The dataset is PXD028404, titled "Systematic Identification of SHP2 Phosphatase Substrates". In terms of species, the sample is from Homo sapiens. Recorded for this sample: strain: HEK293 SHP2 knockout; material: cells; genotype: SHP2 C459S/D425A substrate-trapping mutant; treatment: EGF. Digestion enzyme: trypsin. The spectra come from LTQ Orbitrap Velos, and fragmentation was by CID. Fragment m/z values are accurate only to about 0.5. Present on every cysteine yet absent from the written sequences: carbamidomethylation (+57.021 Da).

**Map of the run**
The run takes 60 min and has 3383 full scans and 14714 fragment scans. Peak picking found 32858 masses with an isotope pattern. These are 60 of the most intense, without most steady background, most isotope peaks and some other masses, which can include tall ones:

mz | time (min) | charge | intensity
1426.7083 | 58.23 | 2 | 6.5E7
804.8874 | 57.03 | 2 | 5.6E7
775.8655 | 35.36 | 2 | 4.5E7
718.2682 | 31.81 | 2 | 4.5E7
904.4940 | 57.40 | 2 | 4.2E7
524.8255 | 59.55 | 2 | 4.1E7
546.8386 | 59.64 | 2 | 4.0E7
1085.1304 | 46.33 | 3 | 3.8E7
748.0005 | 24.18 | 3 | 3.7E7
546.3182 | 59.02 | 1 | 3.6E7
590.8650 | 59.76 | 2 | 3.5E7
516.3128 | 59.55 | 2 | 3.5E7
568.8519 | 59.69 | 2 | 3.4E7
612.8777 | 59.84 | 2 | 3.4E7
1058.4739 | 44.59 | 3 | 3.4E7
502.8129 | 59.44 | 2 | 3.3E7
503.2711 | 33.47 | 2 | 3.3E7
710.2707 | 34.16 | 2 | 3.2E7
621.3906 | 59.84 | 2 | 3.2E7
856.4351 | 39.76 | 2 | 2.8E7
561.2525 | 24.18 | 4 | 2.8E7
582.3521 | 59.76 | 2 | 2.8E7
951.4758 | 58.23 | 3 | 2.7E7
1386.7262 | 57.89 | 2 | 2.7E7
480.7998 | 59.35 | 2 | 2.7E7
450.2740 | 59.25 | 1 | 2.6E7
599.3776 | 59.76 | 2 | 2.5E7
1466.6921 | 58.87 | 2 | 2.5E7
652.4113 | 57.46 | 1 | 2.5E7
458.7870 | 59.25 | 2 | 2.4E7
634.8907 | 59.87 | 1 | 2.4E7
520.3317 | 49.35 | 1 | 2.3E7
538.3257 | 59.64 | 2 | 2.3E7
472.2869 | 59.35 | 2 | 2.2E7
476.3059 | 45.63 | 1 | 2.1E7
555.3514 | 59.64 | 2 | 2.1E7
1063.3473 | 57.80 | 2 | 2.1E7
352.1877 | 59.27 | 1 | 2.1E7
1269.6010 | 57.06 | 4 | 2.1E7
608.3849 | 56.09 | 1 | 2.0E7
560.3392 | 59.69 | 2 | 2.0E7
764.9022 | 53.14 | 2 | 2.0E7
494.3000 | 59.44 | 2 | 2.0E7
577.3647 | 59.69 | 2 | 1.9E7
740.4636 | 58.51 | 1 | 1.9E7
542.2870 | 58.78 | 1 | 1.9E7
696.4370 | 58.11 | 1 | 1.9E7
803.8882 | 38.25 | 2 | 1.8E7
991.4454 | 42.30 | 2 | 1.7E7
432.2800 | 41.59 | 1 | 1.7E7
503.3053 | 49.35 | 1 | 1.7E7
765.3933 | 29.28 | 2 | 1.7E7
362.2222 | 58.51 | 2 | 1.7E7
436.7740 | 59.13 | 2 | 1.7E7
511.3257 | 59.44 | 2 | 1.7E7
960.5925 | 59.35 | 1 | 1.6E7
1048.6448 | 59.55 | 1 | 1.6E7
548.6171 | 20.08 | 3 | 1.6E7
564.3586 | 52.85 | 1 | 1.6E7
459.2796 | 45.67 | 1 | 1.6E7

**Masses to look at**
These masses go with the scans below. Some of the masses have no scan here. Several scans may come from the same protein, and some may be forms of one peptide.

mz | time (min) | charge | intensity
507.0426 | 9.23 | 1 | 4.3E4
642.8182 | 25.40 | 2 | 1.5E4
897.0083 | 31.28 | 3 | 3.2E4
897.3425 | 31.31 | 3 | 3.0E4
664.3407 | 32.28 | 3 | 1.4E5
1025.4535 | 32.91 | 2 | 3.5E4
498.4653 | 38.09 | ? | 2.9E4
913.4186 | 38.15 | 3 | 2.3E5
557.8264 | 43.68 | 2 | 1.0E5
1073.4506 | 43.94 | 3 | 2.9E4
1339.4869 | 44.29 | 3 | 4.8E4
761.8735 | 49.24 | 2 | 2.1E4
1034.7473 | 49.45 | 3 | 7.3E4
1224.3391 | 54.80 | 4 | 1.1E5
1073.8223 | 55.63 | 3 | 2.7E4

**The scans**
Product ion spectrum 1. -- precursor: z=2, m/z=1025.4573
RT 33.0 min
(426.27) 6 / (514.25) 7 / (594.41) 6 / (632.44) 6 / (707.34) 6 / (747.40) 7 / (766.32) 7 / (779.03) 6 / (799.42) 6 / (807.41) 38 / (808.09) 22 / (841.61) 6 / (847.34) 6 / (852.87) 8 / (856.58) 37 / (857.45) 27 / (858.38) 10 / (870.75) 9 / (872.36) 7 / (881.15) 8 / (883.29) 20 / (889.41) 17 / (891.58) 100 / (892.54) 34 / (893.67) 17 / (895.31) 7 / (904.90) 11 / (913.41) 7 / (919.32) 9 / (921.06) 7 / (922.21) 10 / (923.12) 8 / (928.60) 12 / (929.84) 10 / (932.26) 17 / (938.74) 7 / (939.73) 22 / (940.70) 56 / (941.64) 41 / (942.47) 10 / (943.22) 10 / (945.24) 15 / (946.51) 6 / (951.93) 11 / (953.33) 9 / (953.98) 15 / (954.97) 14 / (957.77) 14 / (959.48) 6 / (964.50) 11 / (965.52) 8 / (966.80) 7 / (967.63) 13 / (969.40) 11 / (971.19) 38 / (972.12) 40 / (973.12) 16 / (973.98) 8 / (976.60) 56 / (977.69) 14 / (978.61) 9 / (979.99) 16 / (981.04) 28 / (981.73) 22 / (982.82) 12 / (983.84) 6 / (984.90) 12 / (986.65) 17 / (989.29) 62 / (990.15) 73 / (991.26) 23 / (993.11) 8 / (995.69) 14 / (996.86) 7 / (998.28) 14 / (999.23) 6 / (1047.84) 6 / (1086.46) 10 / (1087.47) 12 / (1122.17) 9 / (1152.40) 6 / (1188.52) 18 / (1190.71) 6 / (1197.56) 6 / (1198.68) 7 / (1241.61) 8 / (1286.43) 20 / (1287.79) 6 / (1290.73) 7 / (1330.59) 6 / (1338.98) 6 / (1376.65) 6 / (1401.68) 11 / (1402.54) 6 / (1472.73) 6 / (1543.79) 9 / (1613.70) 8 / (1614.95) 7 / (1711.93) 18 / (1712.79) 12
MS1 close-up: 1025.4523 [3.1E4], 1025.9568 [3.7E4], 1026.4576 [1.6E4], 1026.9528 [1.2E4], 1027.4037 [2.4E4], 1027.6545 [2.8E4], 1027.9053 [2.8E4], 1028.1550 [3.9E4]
Matched peaks:
y18-H3PO4 2+ 891.58
prec-H3PO4 2+ 976.60
y18 2+ 940.70
y16 2+ 856.58
y15 2+ 808.09
y11 1286.43
y11-H3PO4 1188.52
y16 1711.93
y8-H3PO4 889.41
y16 isotope 1712.79
b11 964.50
y8-H2O 969.40
y12 1401.68
y9 1086.46
y14 1543.79
b11 isotope 965.52
y16-H3PO4 1613.70
y4 514.25
y3-NH3 426.27
y13 1472.73
y12 isotope 1402.54
y10-H2O 1197.56
b11-H2O 946.51
Proposed sequence: VAPAPAAADAEVEQTDAES(+79.97)K 80%; VAPAPAAADAEVEQT(+79.97)DAESK 20%
Too few site-determining ions to place the modification firmly.

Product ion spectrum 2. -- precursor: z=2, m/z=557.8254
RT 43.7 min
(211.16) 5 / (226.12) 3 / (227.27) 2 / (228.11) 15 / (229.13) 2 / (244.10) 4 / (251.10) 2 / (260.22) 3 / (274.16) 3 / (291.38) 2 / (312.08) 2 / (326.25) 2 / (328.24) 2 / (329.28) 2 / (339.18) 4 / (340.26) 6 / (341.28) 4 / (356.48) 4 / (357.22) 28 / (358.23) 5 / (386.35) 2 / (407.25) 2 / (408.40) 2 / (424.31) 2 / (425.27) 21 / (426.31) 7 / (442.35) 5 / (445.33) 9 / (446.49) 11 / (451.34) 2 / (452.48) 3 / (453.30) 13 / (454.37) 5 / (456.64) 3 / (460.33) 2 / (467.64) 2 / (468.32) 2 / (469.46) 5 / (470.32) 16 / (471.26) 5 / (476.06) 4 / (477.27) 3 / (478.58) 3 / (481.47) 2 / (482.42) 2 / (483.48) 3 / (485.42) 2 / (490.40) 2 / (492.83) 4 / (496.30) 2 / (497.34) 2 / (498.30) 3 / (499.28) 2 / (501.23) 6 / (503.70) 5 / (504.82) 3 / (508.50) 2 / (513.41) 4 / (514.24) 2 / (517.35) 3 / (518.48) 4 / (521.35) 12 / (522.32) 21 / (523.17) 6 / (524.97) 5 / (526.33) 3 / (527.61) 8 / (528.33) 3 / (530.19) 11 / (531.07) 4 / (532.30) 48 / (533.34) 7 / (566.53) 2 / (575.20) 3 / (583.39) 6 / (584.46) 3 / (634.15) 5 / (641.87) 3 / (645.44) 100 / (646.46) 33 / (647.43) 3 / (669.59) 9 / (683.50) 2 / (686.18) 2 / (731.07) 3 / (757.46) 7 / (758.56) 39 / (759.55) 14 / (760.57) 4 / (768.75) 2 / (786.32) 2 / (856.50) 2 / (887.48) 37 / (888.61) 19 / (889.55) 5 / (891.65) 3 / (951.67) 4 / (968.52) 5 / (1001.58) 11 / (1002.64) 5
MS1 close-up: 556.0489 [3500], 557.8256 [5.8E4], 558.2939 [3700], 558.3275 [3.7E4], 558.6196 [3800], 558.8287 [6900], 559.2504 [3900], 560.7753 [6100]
Matched peaks:
y6 645.44
y5 532.30
y7 758.56
y8 887.48
y6 isotope 646.46
b3 357.22
y8 isotope 888.61
b4 470.32
b2 228.11
y7 isotope 759.55
b4-NH3 453.30
y9 1001.58
y4 445.33
y5 isotope 533.34
b3-NH3 340.26
b5 583.39
y9 isotope 1002.64
b4 isotope 471.26
a4 442.35
b4-NH3 isotope 454.37
b3 isotope 358.23
b2-NH3 211.16
b9 968.52
b3-H2O 339.18
b5 isotope 584.46
y2 260.22
a3 329.28
Proposed sequence: INEILSNALK 99%

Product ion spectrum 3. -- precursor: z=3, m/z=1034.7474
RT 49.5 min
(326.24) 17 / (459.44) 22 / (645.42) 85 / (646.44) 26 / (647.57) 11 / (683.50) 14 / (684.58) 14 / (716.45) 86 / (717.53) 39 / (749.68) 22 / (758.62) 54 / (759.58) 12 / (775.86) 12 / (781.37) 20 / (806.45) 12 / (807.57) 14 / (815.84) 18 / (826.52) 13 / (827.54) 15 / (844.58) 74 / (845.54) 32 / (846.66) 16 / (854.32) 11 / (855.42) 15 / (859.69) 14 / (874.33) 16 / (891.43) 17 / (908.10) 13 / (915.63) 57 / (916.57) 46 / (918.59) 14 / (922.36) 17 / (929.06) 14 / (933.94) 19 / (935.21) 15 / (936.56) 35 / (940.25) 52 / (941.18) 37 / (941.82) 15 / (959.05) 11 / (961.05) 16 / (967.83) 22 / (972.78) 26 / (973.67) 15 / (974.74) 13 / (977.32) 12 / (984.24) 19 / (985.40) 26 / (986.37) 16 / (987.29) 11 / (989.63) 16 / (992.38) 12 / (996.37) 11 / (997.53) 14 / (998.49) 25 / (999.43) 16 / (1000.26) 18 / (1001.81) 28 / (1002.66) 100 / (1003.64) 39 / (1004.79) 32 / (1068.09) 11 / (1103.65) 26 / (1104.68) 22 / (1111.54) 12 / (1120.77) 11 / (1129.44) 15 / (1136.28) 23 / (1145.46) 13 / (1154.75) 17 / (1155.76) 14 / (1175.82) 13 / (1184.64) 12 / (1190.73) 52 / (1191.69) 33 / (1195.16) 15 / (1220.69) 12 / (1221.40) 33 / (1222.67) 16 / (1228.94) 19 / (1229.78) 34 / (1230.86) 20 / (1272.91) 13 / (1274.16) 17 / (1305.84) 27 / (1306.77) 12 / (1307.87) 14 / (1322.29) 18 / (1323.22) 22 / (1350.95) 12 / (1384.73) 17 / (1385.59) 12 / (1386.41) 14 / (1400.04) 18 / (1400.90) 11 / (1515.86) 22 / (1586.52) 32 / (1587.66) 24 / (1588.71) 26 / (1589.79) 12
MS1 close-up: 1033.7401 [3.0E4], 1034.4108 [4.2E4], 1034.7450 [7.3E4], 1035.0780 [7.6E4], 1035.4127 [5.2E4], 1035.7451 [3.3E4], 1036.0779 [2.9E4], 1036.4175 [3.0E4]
Matched peaks: no assignments
Proposed sequence: unassigned

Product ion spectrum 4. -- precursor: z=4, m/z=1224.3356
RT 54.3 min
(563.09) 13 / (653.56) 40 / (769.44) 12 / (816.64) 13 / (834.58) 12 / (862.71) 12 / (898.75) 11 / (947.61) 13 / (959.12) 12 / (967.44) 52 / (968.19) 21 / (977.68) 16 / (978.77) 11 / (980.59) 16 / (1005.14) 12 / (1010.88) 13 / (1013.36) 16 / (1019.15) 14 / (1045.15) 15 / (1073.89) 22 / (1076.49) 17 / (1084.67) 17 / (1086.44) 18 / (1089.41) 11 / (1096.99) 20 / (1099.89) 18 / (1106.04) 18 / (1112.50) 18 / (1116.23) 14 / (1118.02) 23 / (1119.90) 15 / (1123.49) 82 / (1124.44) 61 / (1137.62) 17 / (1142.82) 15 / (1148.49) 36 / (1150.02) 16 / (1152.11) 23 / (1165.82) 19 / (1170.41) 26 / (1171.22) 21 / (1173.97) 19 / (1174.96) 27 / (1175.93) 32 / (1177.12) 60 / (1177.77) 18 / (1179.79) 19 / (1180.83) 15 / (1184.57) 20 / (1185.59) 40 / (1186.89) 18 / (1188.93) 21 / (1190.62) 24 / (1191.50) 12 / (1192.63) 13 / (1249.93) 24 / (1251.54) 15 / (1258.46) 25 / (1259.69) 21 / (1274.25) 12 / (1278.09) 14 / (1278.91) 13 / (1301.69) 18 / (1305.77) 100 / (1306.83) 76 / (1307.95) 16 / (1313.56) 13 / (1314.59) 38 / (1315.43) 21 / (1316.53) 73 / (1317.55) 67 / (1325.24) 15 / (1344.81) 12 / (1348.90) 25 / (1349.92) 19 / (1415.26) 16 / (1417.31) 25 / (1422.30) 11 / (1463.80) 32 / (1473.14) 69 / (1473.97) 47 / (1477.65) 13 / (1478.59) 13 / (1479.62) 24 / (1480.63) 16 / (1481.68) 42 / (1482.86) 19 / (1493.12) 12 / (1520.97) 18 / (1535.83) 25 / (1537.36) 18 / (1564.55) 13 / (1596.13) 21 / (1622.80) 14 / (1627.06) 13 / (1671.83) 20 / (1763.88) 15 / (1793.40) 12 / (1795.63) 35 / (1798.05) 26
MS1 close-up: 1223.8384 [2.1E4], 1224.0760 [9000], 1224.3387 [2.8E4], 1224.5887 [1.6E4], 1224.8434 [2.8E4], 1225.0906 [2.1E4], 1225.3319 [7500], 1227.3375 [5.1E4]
Matched peaks: no assignments
Proposed sequence: no peptide assigned

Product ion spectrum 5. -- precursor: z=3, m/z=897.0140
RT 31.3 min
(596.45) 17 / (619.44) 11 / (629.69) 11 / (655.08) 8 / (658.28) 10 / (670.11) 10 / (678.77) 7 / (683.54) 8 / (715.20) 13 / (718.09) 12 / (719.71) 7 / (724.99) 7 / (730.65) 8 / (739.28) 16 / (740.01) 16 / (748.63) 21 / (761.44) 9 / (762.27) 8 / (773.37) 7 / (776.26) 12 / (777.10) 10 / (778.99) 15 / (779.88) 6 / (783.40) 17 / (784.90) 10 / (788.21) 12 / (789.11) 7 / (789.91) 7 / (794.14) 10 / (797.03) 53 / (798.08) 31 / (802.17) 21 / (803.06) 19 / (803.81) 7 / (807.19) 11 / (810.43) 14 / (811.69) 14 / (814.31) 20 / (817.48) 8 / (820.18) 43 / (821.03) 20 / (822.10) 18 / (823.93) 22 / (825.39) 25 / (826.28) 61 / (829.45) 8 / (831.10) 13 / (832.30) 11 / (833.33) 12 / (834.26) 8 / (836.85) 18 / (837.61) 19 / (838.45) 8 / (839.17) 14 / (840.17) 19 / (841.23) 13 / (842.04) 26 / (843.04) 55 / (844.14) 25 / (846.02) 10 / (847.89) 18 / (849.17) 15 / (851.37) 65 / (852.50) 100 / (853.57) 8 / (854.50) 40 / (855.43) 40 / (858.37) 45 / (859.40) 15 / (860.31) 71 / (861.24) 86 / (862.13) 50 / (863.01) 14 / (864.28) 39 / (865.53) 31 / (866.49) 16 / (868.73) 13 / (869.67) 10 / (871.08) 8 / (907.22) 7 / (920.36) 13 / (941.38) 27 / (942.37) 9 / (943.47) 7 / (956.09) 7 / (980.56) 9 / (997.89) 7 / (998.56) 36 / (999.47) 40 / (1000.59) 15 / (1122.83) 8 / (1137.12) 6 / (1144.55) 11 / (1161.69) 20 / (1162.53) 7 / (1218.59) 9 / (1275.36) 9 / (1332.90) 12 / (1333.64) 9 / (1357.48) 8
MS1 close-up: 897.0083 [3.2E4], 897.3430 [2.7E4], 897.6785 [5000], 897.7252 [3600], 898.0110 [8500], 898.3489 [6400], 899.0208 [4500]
Matched peaks:
b18-H3PO4 2+ 826.28
y10 854.50
b11-H2O 999.47
prec-H3PO4 3+ 864.28
y12 998.56
y11 941.38
y13 1161.69
y18 2+ 836.85
y6 596.45
b11-H2O isotope 1000.59
y19 2+ 920.36
b7 619.44
y14 1218.59
y12-H2O 980.56
y11 isotope 942.37
y7 683.54
b13 1357.48
y13 isotope 1162.53
b26-H3PO4 2+ 1137.12
Proposed sequence: GGSFGGRSSGS(+79.97)PY(+79.97)GGGYGSGGGSGGYGSR 30%; GGS(+79.97)FGGRSSGS(+79.97)PYGGGYGSGGGSGGYGSR 15%; GGSFGGRSSGS(+79.97)PYGGGY(+79.97)GSGGGSGGYGSR 15%; GGS(+79.97)FGGRS(+79.97)SGSPYGGGYGSGGGSGGYGSR 10%
Too few site-determining ions to place the modification firmly.

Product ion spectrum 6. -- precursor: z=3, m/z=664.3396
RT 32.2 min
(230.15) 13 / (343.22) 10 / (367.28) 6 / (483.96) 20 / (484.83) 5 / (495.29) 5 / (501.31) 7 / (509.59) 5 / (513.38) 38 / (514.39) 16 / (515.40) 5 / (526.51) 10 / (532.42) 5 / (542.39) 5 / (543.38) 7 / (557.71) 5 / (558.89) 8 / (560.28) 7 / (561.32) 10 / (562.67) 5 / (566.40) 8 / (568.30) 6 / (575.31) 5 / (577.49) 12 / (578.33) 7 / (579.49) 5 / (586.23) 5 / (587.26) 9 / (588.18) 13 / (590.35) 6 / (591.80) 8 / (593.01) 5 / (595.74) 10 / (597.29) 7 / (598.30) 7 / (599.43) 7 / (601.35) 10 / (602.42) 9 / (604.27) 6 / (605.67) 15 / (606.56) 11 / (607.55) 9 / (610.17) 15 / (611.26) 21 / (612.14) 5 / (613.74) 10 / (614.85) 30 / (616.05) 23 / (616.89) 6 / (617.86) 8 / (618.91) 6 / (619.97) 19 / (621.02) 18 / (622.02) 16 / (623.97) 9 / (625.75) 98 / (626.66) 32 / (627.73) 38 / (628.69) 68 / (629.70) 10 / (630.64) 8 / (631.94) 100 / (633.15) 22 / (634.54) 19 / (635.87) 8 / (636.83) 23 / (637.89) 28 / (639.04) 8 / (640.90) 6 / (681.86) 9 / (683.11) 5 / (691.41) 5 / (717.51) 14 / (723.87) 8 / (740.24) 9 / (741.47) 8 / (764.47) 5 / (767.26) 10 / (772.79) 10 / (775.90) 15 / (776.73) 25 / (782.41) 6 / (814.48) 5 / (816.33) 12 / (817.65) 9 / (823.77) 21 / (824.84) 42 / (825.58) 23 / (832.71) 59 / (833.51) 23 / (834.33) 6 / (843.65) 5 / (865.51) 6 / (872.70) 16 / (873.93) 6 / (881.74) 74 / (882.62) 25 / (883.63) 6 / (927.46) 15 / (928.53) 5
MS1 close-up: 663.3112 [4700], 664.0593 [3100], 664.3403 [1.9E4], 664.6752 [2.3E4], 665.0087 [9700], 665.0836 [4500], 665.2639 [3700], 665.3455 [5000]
Matched peaks:
prec-H3PO4 3+ 631.94
b11 2+ 625.75
y15 2+ 881.74
y5 628.69
y15-H3PO4 2+ 832.71
y14 2+ 824.84
y4 513.38
y8 2+ 483.96
y4 isotope 514.39
b9-H3PO4 927.46
y12 2+ 717.51
b2 230.15
y5 isotope 629.70
b3 343.22
b6-H2O 597.29
b9-H3PO4 isotope 928.53
Proposed sequence: TQLSQGRSS(+79.97)PQLDPLRK 70%; TQLSQGRS(+79.97)SPQLDPLRK 20%; TQLS(+79.97)QGRSSPQLDPLRK 10%
Too few site-determining ions to place the modification firmly.

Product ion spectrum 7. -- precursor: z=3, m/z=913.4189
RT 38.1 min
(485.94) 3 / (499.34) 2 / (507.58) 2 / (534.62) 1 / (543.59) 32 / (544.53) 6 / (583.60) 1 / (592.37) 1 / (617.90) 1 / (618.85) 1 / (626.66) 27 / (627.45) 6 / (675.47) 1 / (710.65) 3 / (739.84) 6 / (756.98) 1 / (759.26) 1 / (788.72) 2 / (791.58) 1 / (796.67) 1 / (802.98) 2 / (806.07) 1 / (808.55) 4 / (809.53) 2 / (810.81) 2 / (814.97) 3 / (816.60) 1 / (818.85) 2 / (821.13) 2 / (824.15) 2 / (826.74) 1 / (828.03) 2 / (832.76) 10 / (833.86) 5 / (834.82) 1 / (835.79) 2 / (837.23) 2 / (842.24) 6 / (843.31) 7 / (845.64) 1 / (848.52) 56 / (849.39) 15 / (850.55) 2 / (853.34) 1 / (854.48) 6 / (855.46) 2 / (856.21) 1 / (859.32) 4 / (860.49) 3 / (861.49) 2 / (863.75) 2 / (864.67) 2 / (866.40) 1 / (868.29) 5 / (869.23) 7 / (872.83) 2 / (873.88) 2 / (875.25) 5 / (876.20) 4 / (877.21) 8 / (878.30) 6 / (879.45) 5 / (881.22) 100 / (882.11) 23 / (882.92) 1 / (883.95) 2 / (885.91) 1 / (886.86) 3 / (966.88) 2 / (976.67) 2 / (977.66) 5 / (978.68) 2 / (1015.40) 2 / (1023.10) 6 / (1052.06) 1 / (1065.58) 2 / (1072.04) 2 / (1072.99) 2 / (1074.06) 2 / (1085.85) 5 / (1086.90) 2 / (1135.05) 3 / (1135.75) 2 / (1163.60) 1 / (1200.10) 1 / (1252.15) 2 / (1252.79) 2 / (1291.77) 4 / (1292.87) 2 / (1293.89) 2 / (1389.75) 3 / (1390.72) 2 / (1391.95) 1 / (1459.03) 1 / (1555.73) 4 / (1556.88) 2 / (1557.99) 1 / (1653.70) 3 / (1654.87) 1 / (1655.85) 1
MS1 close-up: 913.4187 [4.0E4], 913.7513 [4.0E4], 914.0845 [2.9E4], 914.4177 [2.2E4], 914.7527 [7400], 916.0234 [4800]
Matched peaks:
prec-H3PO4 3+ 881.22
b9 2+ 543.59
b11-H3PO4 2+ 626.66
b15-H3PO4 2+ 832.76
b13-H3PO4 2+ 739.84
y9 977.66
b16-H3PO4 2+ 868.29
y15-H3PO4 1555.73
y8-H3PO4 808.55
b8 2+ 485.94
y13 1389.75
y15 1653.70
y9 isotope 978.68
y8-H3PO4 isotope 809.53
y13 isotope 1390.72
y15-H3PO4 isotope 1556.88
y15 isotope 1654.87
Proposed sequence: RLEQTSVRDPS(+79.97)PEADAPVLGS(+79.97)PEK 95%

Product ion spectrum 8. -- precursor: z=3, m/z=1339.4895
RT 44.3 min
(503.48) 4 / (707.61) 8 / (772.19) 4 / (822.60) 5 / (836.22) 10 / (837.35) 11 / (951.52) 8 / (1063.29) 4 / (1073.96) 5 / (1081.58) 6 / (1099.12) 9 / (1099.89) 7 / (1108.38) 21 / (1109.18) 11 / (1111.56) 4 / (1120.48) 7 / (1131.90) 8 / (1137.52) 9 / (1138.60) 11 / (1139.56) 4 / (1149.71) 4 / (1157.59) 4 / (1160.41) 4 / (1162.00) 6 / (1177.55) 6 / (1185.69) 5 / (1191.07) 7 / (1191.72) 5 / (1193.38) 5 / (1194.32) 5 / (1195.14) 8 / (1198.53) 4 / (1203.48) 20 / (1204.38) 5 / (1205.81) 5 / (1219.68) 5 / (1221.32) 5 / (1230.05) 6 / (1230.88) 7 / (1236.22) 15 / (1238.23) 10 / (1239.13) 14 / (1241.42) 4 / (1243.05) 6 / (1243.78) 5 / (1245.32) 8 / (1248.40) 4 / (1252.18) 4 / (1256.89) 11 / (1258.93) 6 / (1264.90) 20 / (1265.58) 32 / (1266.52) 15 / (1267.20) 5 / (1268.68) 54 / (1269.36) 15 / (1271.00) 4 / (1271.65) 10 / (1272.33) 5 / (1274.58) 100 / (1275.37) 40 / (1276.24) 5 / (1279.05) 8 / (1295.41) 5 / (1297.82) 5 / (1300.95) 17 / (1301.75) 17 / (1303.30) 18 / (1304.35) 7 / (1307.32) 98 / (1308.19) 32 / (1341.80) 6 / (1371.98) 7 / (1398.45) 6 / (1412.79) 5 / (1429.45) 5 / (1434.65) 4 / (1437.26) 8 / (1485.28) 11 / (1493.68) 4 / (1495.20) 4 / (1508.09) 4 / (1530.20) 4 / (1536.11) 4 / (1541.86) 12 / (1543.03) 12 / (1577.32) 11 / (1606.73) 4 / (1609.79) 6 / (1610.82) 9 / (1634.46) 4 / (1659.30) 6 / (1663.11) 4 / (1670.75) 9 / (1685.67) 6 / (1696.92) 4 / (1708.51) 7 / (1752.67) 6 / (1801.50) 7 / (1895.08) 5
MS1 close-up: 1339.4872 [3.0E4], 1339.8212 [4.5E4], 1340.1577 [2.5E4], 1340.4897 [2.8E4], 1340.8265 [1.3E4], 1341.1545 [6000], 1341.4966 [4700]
Matched peaks:
prec-H3PO4 3+ 1307.32
y11 1265.58
y23-H3PO4 2+ 1264.90
b23 2+ 1303.30
y11 isotope 1266.52
y7 836.22
b22 2+ 1238.23
y14 1670.75
y10 1137.52
b31 3+ 1195.14
y26-H3PO4 2+ 1437.26
y8 951.52
y21 2+ 1243.05
b11-H3PO4 1177.55
y12 1412.79
b14-H3PO4 1434.65
b10 1160.41
b30-H3PO4 2+ 1663.11
Proposed sequence: VDS(+79.97)EGDFSENDDAAGDFRS(+79.97)GDEEFKGEDELCDSGR 75%; VDSEGDFS(+79.97)ENDDAAGDFRS(+79.97)GDEEFKGEDELCDSGR 15%
Too few site-determining ions to place the modification firmly.

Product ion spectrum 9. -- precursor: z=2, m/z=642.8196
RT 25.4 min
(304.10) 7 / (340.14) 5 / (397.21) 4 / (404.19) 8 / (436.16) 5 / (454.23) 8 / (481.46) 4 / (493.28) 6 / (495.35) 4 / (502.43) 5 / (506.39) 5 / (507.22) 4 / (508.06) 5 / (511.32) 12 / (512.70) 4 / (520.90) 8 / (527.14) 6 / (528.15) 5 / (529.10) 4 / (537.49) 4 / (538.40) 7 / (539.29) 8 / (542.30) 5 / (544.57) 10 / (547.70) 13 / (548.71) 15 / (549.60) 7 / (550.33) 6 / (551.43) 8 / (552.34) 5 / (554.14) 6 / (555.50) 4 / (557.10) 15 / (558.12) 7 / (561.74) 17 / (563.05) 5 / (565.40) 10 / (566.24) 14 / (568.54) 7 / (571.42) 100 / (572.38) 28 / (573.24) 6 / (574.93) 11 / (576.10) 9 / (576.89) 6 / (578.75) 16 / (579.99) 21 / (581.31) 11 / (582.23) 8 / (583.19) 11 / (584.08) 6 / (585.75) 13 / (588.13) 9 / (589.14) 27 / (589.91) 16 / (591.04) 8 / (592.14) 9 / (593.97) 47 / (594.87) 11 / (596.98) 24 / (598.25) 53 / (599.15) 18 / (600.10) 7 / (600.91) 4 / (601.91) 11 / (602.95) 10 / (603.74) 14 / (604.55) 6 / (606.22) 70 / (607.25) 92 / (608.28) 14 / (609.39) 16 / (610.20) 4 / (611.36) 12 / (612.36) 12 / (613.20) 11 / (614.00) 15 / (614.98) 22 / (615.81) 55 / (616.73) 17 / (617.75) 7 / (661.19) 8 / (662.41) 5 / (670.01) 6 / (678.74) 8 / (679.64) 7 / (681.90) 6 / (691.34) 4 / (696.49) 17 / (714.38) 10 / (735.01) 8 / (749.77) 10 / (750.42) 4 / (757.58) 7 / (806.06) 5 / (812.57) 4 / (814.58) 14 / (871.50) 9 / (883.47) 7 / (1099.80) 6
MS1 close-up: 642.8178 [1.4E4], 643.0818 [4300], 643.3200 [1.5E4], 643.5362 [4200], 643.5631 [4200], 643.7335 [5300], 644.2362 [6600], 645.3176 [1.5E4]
Matched peaks:
y5 571.42
b9-NH3 598.25
y5 isotope 572.38
b9-NH3 isotope 599.15
b10-H2O 696.49
y8 814.58
b8-NH3 511.32
b10 714.38
y9 871.50
b7-NH3 454.23
y7 757.58
y2 304.10
b5-NH3 340.14
b6-NH3 397.21
Proposed sequence: QGGGGGGGSVPGIER 95%

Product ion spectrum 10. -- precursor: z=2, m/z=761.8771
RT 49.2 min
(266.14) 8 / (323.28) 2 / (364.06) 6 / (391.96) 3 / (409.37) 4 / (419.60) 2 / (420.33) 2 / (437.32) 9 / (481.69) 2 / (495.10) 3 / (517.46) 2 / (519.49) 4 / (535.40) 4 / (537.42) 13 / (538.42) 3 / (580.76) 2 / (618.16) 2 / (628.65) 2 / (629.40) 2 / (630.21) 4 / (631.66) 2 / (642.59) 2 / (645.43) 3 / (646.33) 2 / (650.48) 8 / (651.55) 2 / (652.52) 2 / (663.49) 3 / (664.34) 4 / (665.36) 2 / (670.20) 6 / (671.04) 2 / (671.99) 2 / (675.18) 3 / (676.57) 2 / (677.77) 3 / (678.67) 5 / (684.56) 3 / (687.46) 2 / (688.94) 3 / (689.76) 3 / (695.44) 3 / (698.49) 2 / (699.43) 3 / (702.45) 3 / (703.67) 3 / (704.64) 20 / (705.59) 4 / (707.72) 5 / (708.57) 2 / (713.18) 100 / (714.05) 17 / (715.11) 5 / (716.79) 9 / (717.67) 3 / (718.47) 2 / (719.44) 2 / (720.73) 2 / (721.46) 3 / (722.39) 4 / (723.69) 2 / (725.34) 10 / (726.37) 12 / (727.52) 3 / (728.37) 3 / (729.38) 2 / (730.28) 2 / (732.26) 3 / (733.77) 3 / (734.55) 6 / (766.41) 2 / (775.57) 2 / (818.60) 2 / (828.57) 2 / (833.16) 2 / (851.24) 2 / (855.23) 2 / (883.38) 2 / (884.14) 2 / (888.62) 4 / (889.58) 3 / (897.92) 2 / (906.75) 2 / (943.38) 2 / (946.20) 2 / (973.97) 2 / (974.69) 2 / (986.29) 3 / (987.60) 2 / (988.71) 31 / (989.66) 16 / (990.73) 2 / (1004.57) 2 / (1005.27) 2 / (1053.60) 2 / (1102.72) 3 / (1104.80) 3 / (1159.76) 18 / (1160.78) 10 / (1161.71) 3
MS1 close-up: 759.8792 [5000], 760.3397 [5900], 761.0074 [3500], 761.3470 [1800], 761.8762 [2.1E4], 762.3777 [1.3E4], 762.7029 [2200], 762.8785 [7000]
Matched peaks:
prec-H3PO4 2+ 713.18
y8 988.71
y10 1159.76
y8 isotope 989.66
y4 537.42
y10 isotope 1160.78
b5-H3PO4 437.32
y5 650.48
b9-H3PO4 888.62
b5 535.40
y3 409.37
y9 1102.72
b9-H3PO4 isotope 889.58
y4 isotope 538.42
y5 isotope 651.55
b4-H3PO4 323.28
b8-H3PO4 775.57
Proposed sequence: S(+79.97)PVGNPQLIQFSR 99%

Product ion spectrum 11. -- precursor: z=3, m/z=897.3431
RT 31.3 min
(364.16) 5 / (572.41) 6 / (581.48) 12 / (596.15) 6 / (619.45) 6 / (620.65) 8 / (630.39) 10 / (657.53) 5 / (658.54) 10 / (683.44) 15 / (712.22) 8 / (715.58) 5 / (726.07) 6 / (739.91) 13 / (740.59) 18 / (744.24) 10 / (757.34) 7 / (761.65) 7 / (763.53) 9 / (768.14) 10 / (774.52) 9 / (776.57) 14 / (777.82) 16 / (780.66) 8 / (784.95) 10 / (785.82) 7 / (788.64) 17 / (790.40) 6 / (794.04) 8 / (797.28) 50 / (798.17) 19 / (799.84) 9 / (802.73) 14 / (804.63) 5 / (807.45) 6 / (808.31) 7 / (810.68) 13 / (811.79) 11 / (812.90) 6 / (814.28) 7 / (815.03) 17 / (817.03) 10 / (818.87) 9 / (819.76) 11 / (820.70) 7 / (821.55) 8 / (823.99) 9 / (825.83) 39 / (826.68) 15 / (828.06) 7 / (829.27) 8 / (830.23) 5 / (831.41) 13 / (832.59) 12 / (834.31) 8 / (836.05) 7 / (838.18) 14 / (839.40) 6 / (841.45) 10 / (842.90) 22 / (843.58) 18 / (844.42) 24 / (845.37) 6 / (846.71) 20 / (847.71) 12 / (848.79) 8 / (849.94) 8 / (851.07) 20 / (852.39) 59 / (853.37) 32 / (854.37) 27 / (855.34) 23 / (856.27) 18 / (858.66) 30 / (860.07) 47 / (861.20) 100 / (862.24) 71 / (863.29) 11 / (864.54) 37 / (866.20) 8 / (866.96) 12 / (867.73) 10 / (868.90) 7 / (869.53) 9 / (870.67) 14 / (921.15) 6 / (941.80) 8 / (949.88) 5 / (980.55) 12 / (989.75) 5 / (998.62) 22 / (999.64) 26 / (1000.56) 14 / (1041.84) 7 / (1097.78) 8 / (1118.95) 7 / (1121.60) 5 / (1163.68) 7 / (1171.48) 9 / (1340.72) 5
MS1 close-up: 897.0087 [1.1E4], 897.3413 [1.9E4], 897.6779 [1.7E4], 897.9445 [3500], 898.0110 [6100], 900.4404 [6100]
Matched peaks:
y9 or y18 2+ 797.28
y20-H3PO4 2+ 860.07
b18-H3PO4 2+ 825.83
prec-H3PO4 3+ 864.54
y12 or b23-H3PO4 2+ 998.62
b17 2+ 846.71
y8 740.59
y7 683.44
y13 2+ 581.48
y12-H2O 980.55
b13-H3PO4 2+ 630.39
b19-H3PO4 2+ 869.53
Proposed sequence: GGS(+79.97)FGGRSSGS(+79.97)PYGGGYGSGGGSGGYGSR picked at isotope +1 35%; GGSFGGRS(+79.97)SGS(+79.97)PYGGGYGSGGGSGGYGSR picked at isotope +1 20%; GGSFGGRSS(+79.97)GS(+79.97)PYGGGYGSGGGSGGYGSR picked at isotope +1 10%; GGS(+79.97)FGGRS(+79.97)SGSPYGGGYGSGGGSGGYGSR picked at isotope +1 10%
Too few site-determining ions to place the modification firmly.

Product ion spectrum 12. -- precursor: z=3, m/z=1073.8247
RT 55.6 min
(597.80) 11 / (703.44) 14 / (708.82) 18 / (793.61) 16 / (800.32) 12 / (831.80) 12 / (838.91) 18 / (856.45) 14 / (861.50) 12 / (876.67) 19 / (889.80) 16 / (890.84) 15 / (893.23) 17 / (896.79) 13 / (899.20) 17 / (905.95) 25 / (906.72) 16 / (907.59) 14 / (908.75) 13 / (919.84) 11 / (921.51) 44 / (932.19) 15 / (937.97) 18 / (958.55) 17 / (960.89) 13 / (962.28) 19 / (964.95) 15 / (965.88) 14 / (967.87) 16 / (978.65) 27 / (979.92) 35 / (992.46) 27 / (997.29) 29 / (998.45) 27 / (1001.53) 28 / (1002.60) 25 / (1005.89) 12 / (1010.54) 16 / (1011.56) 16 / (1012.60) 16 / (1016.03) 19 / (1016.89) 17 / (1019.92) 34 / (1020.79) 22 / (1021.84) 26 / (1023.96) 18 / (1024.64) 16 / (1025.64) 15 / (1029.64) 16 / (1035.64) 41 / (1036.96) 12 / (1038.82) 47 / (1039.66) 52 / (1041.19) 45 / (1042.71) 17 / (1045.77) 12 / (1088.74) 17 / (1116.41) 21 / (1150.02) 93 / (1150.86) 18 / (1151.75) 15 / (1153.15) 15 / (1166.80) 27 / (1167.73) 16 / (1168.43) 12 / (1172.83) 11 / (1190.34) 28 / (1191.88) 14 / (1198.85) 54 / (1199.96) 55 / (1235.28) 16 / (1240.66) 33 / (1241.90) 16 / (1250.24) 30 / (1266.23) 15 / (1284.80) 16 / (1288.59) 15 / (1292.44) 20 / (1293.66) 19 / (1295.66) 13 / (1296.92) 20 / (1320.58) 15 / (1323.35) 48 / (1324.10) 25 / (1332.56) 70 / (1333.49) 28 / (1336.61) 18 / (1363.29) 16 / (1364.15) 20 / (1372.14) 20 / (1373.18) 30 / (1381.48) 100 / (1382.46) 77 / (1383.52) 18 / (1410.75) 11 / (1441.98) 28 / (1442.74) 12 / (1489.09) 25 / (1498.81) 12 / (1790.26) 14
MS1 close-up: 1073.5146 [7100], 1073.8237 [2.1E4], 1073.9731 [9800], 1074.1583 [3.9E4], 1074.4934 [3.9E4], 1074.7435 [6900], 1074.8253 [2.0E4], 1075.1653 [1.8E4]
Matched peaks:
y25 2+ 1381.48
y21 2+ or y22-H3PO4 2+ 1150.02
y24 2+ or y25-H3PO4 2+ 1332.56
y22 2+ 1198.85
prec-H3PO4 3+ 1041.19
b9 921.51
y13 1441.98
y11 1166.80
y9 978.65
y17 2+ 905.95
y11 isotope 1167.73
y7 793.61
b13 1410.75
Proposed sequence: GSVSQPS(+79.97)TPS(+79.97)PPKPTGIFQTSANSSFEPVK 35%; GSVS(+79.97)QPSTPS(+79.97)PPKPTGIFQTSANSSFEPVK 20%; GSVSQPST(+79.97)PS(+79.97)PPKPTGIFQTSANSSFEPVK 20%; GS(+79.97)VSQPSTPS(+79.97)PPKPTGIFQTSANSSFEPVK 10%
Too few site-determining ions to place the modification firmly.

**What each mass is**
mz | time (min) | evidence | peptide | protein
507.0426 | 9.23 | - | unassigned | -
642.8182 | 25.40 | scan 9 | QGGGGGGGSVPGIER | HNRNPM
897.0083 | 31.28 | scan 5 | GGSFGGRSSGS(+79.97)PY(+79.97)GGGYGSGGGSGGYGSR (only a guess) | HNRNPA3, if the peptide is right
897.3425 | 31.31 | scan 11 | GGS(+79.97)FGGRSSGS(+79.97)PYGGGYGSGGGSGGYGSR picked at isotope +1 (only a guess) | HNRNPA3, if the peptide is right
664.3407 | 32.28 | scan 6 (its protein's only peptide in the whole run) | TQLSQGRSS(+79.97)PQLDPLRK (site uncertain) | LSM14A (rests on one peptide)
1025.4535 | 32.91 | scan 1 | VAPAPAAADAEVEQTDAES(+79.97)K (site uncertain) | AKAP8
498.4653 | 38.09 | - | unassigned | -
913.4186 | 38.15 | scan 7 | RLEQTSVRDPS(+79.97)PEADAPVLGS(+79.97)PEK | CASC3
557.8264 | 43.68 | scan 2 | INEILSNALK | HNRNPM
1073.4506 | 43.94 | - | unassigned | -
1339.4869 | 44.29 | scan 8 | VDS(+79.97)EGDFSENDDAAGDFRS(+79.97)GDEEFKGEDELCDSGR (site uncertain) | AKAP8
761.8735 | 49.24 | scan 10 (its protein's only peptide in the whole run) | S(+79.97)PVGNPQLIQFSR | MARF1 (rests on one peptide)
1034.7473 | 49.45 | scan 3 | unassigned | -
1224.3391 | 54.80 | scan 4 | unassigned | -
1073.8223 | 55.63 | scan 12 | GSVSQPS(+79.97)TPS(+79.97)PPKPTGIFQTSANSSFEPVK (only a guess) | SEC16A, if the peptide is right

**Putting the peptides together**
- Scans 1 and 8: 2 peptides of A-kinase anchor protein 8 (AKAP8, O43823). These scans cover residues 321-355 and 667-686 of its 692 residues.
- Scans 2 and 9: 2 peptides of Heterogeneous nuclear ribonucleoprotein M (HNRNPM, P52272). These scans cover residues 372-381 and 389-403 of its 730 residues.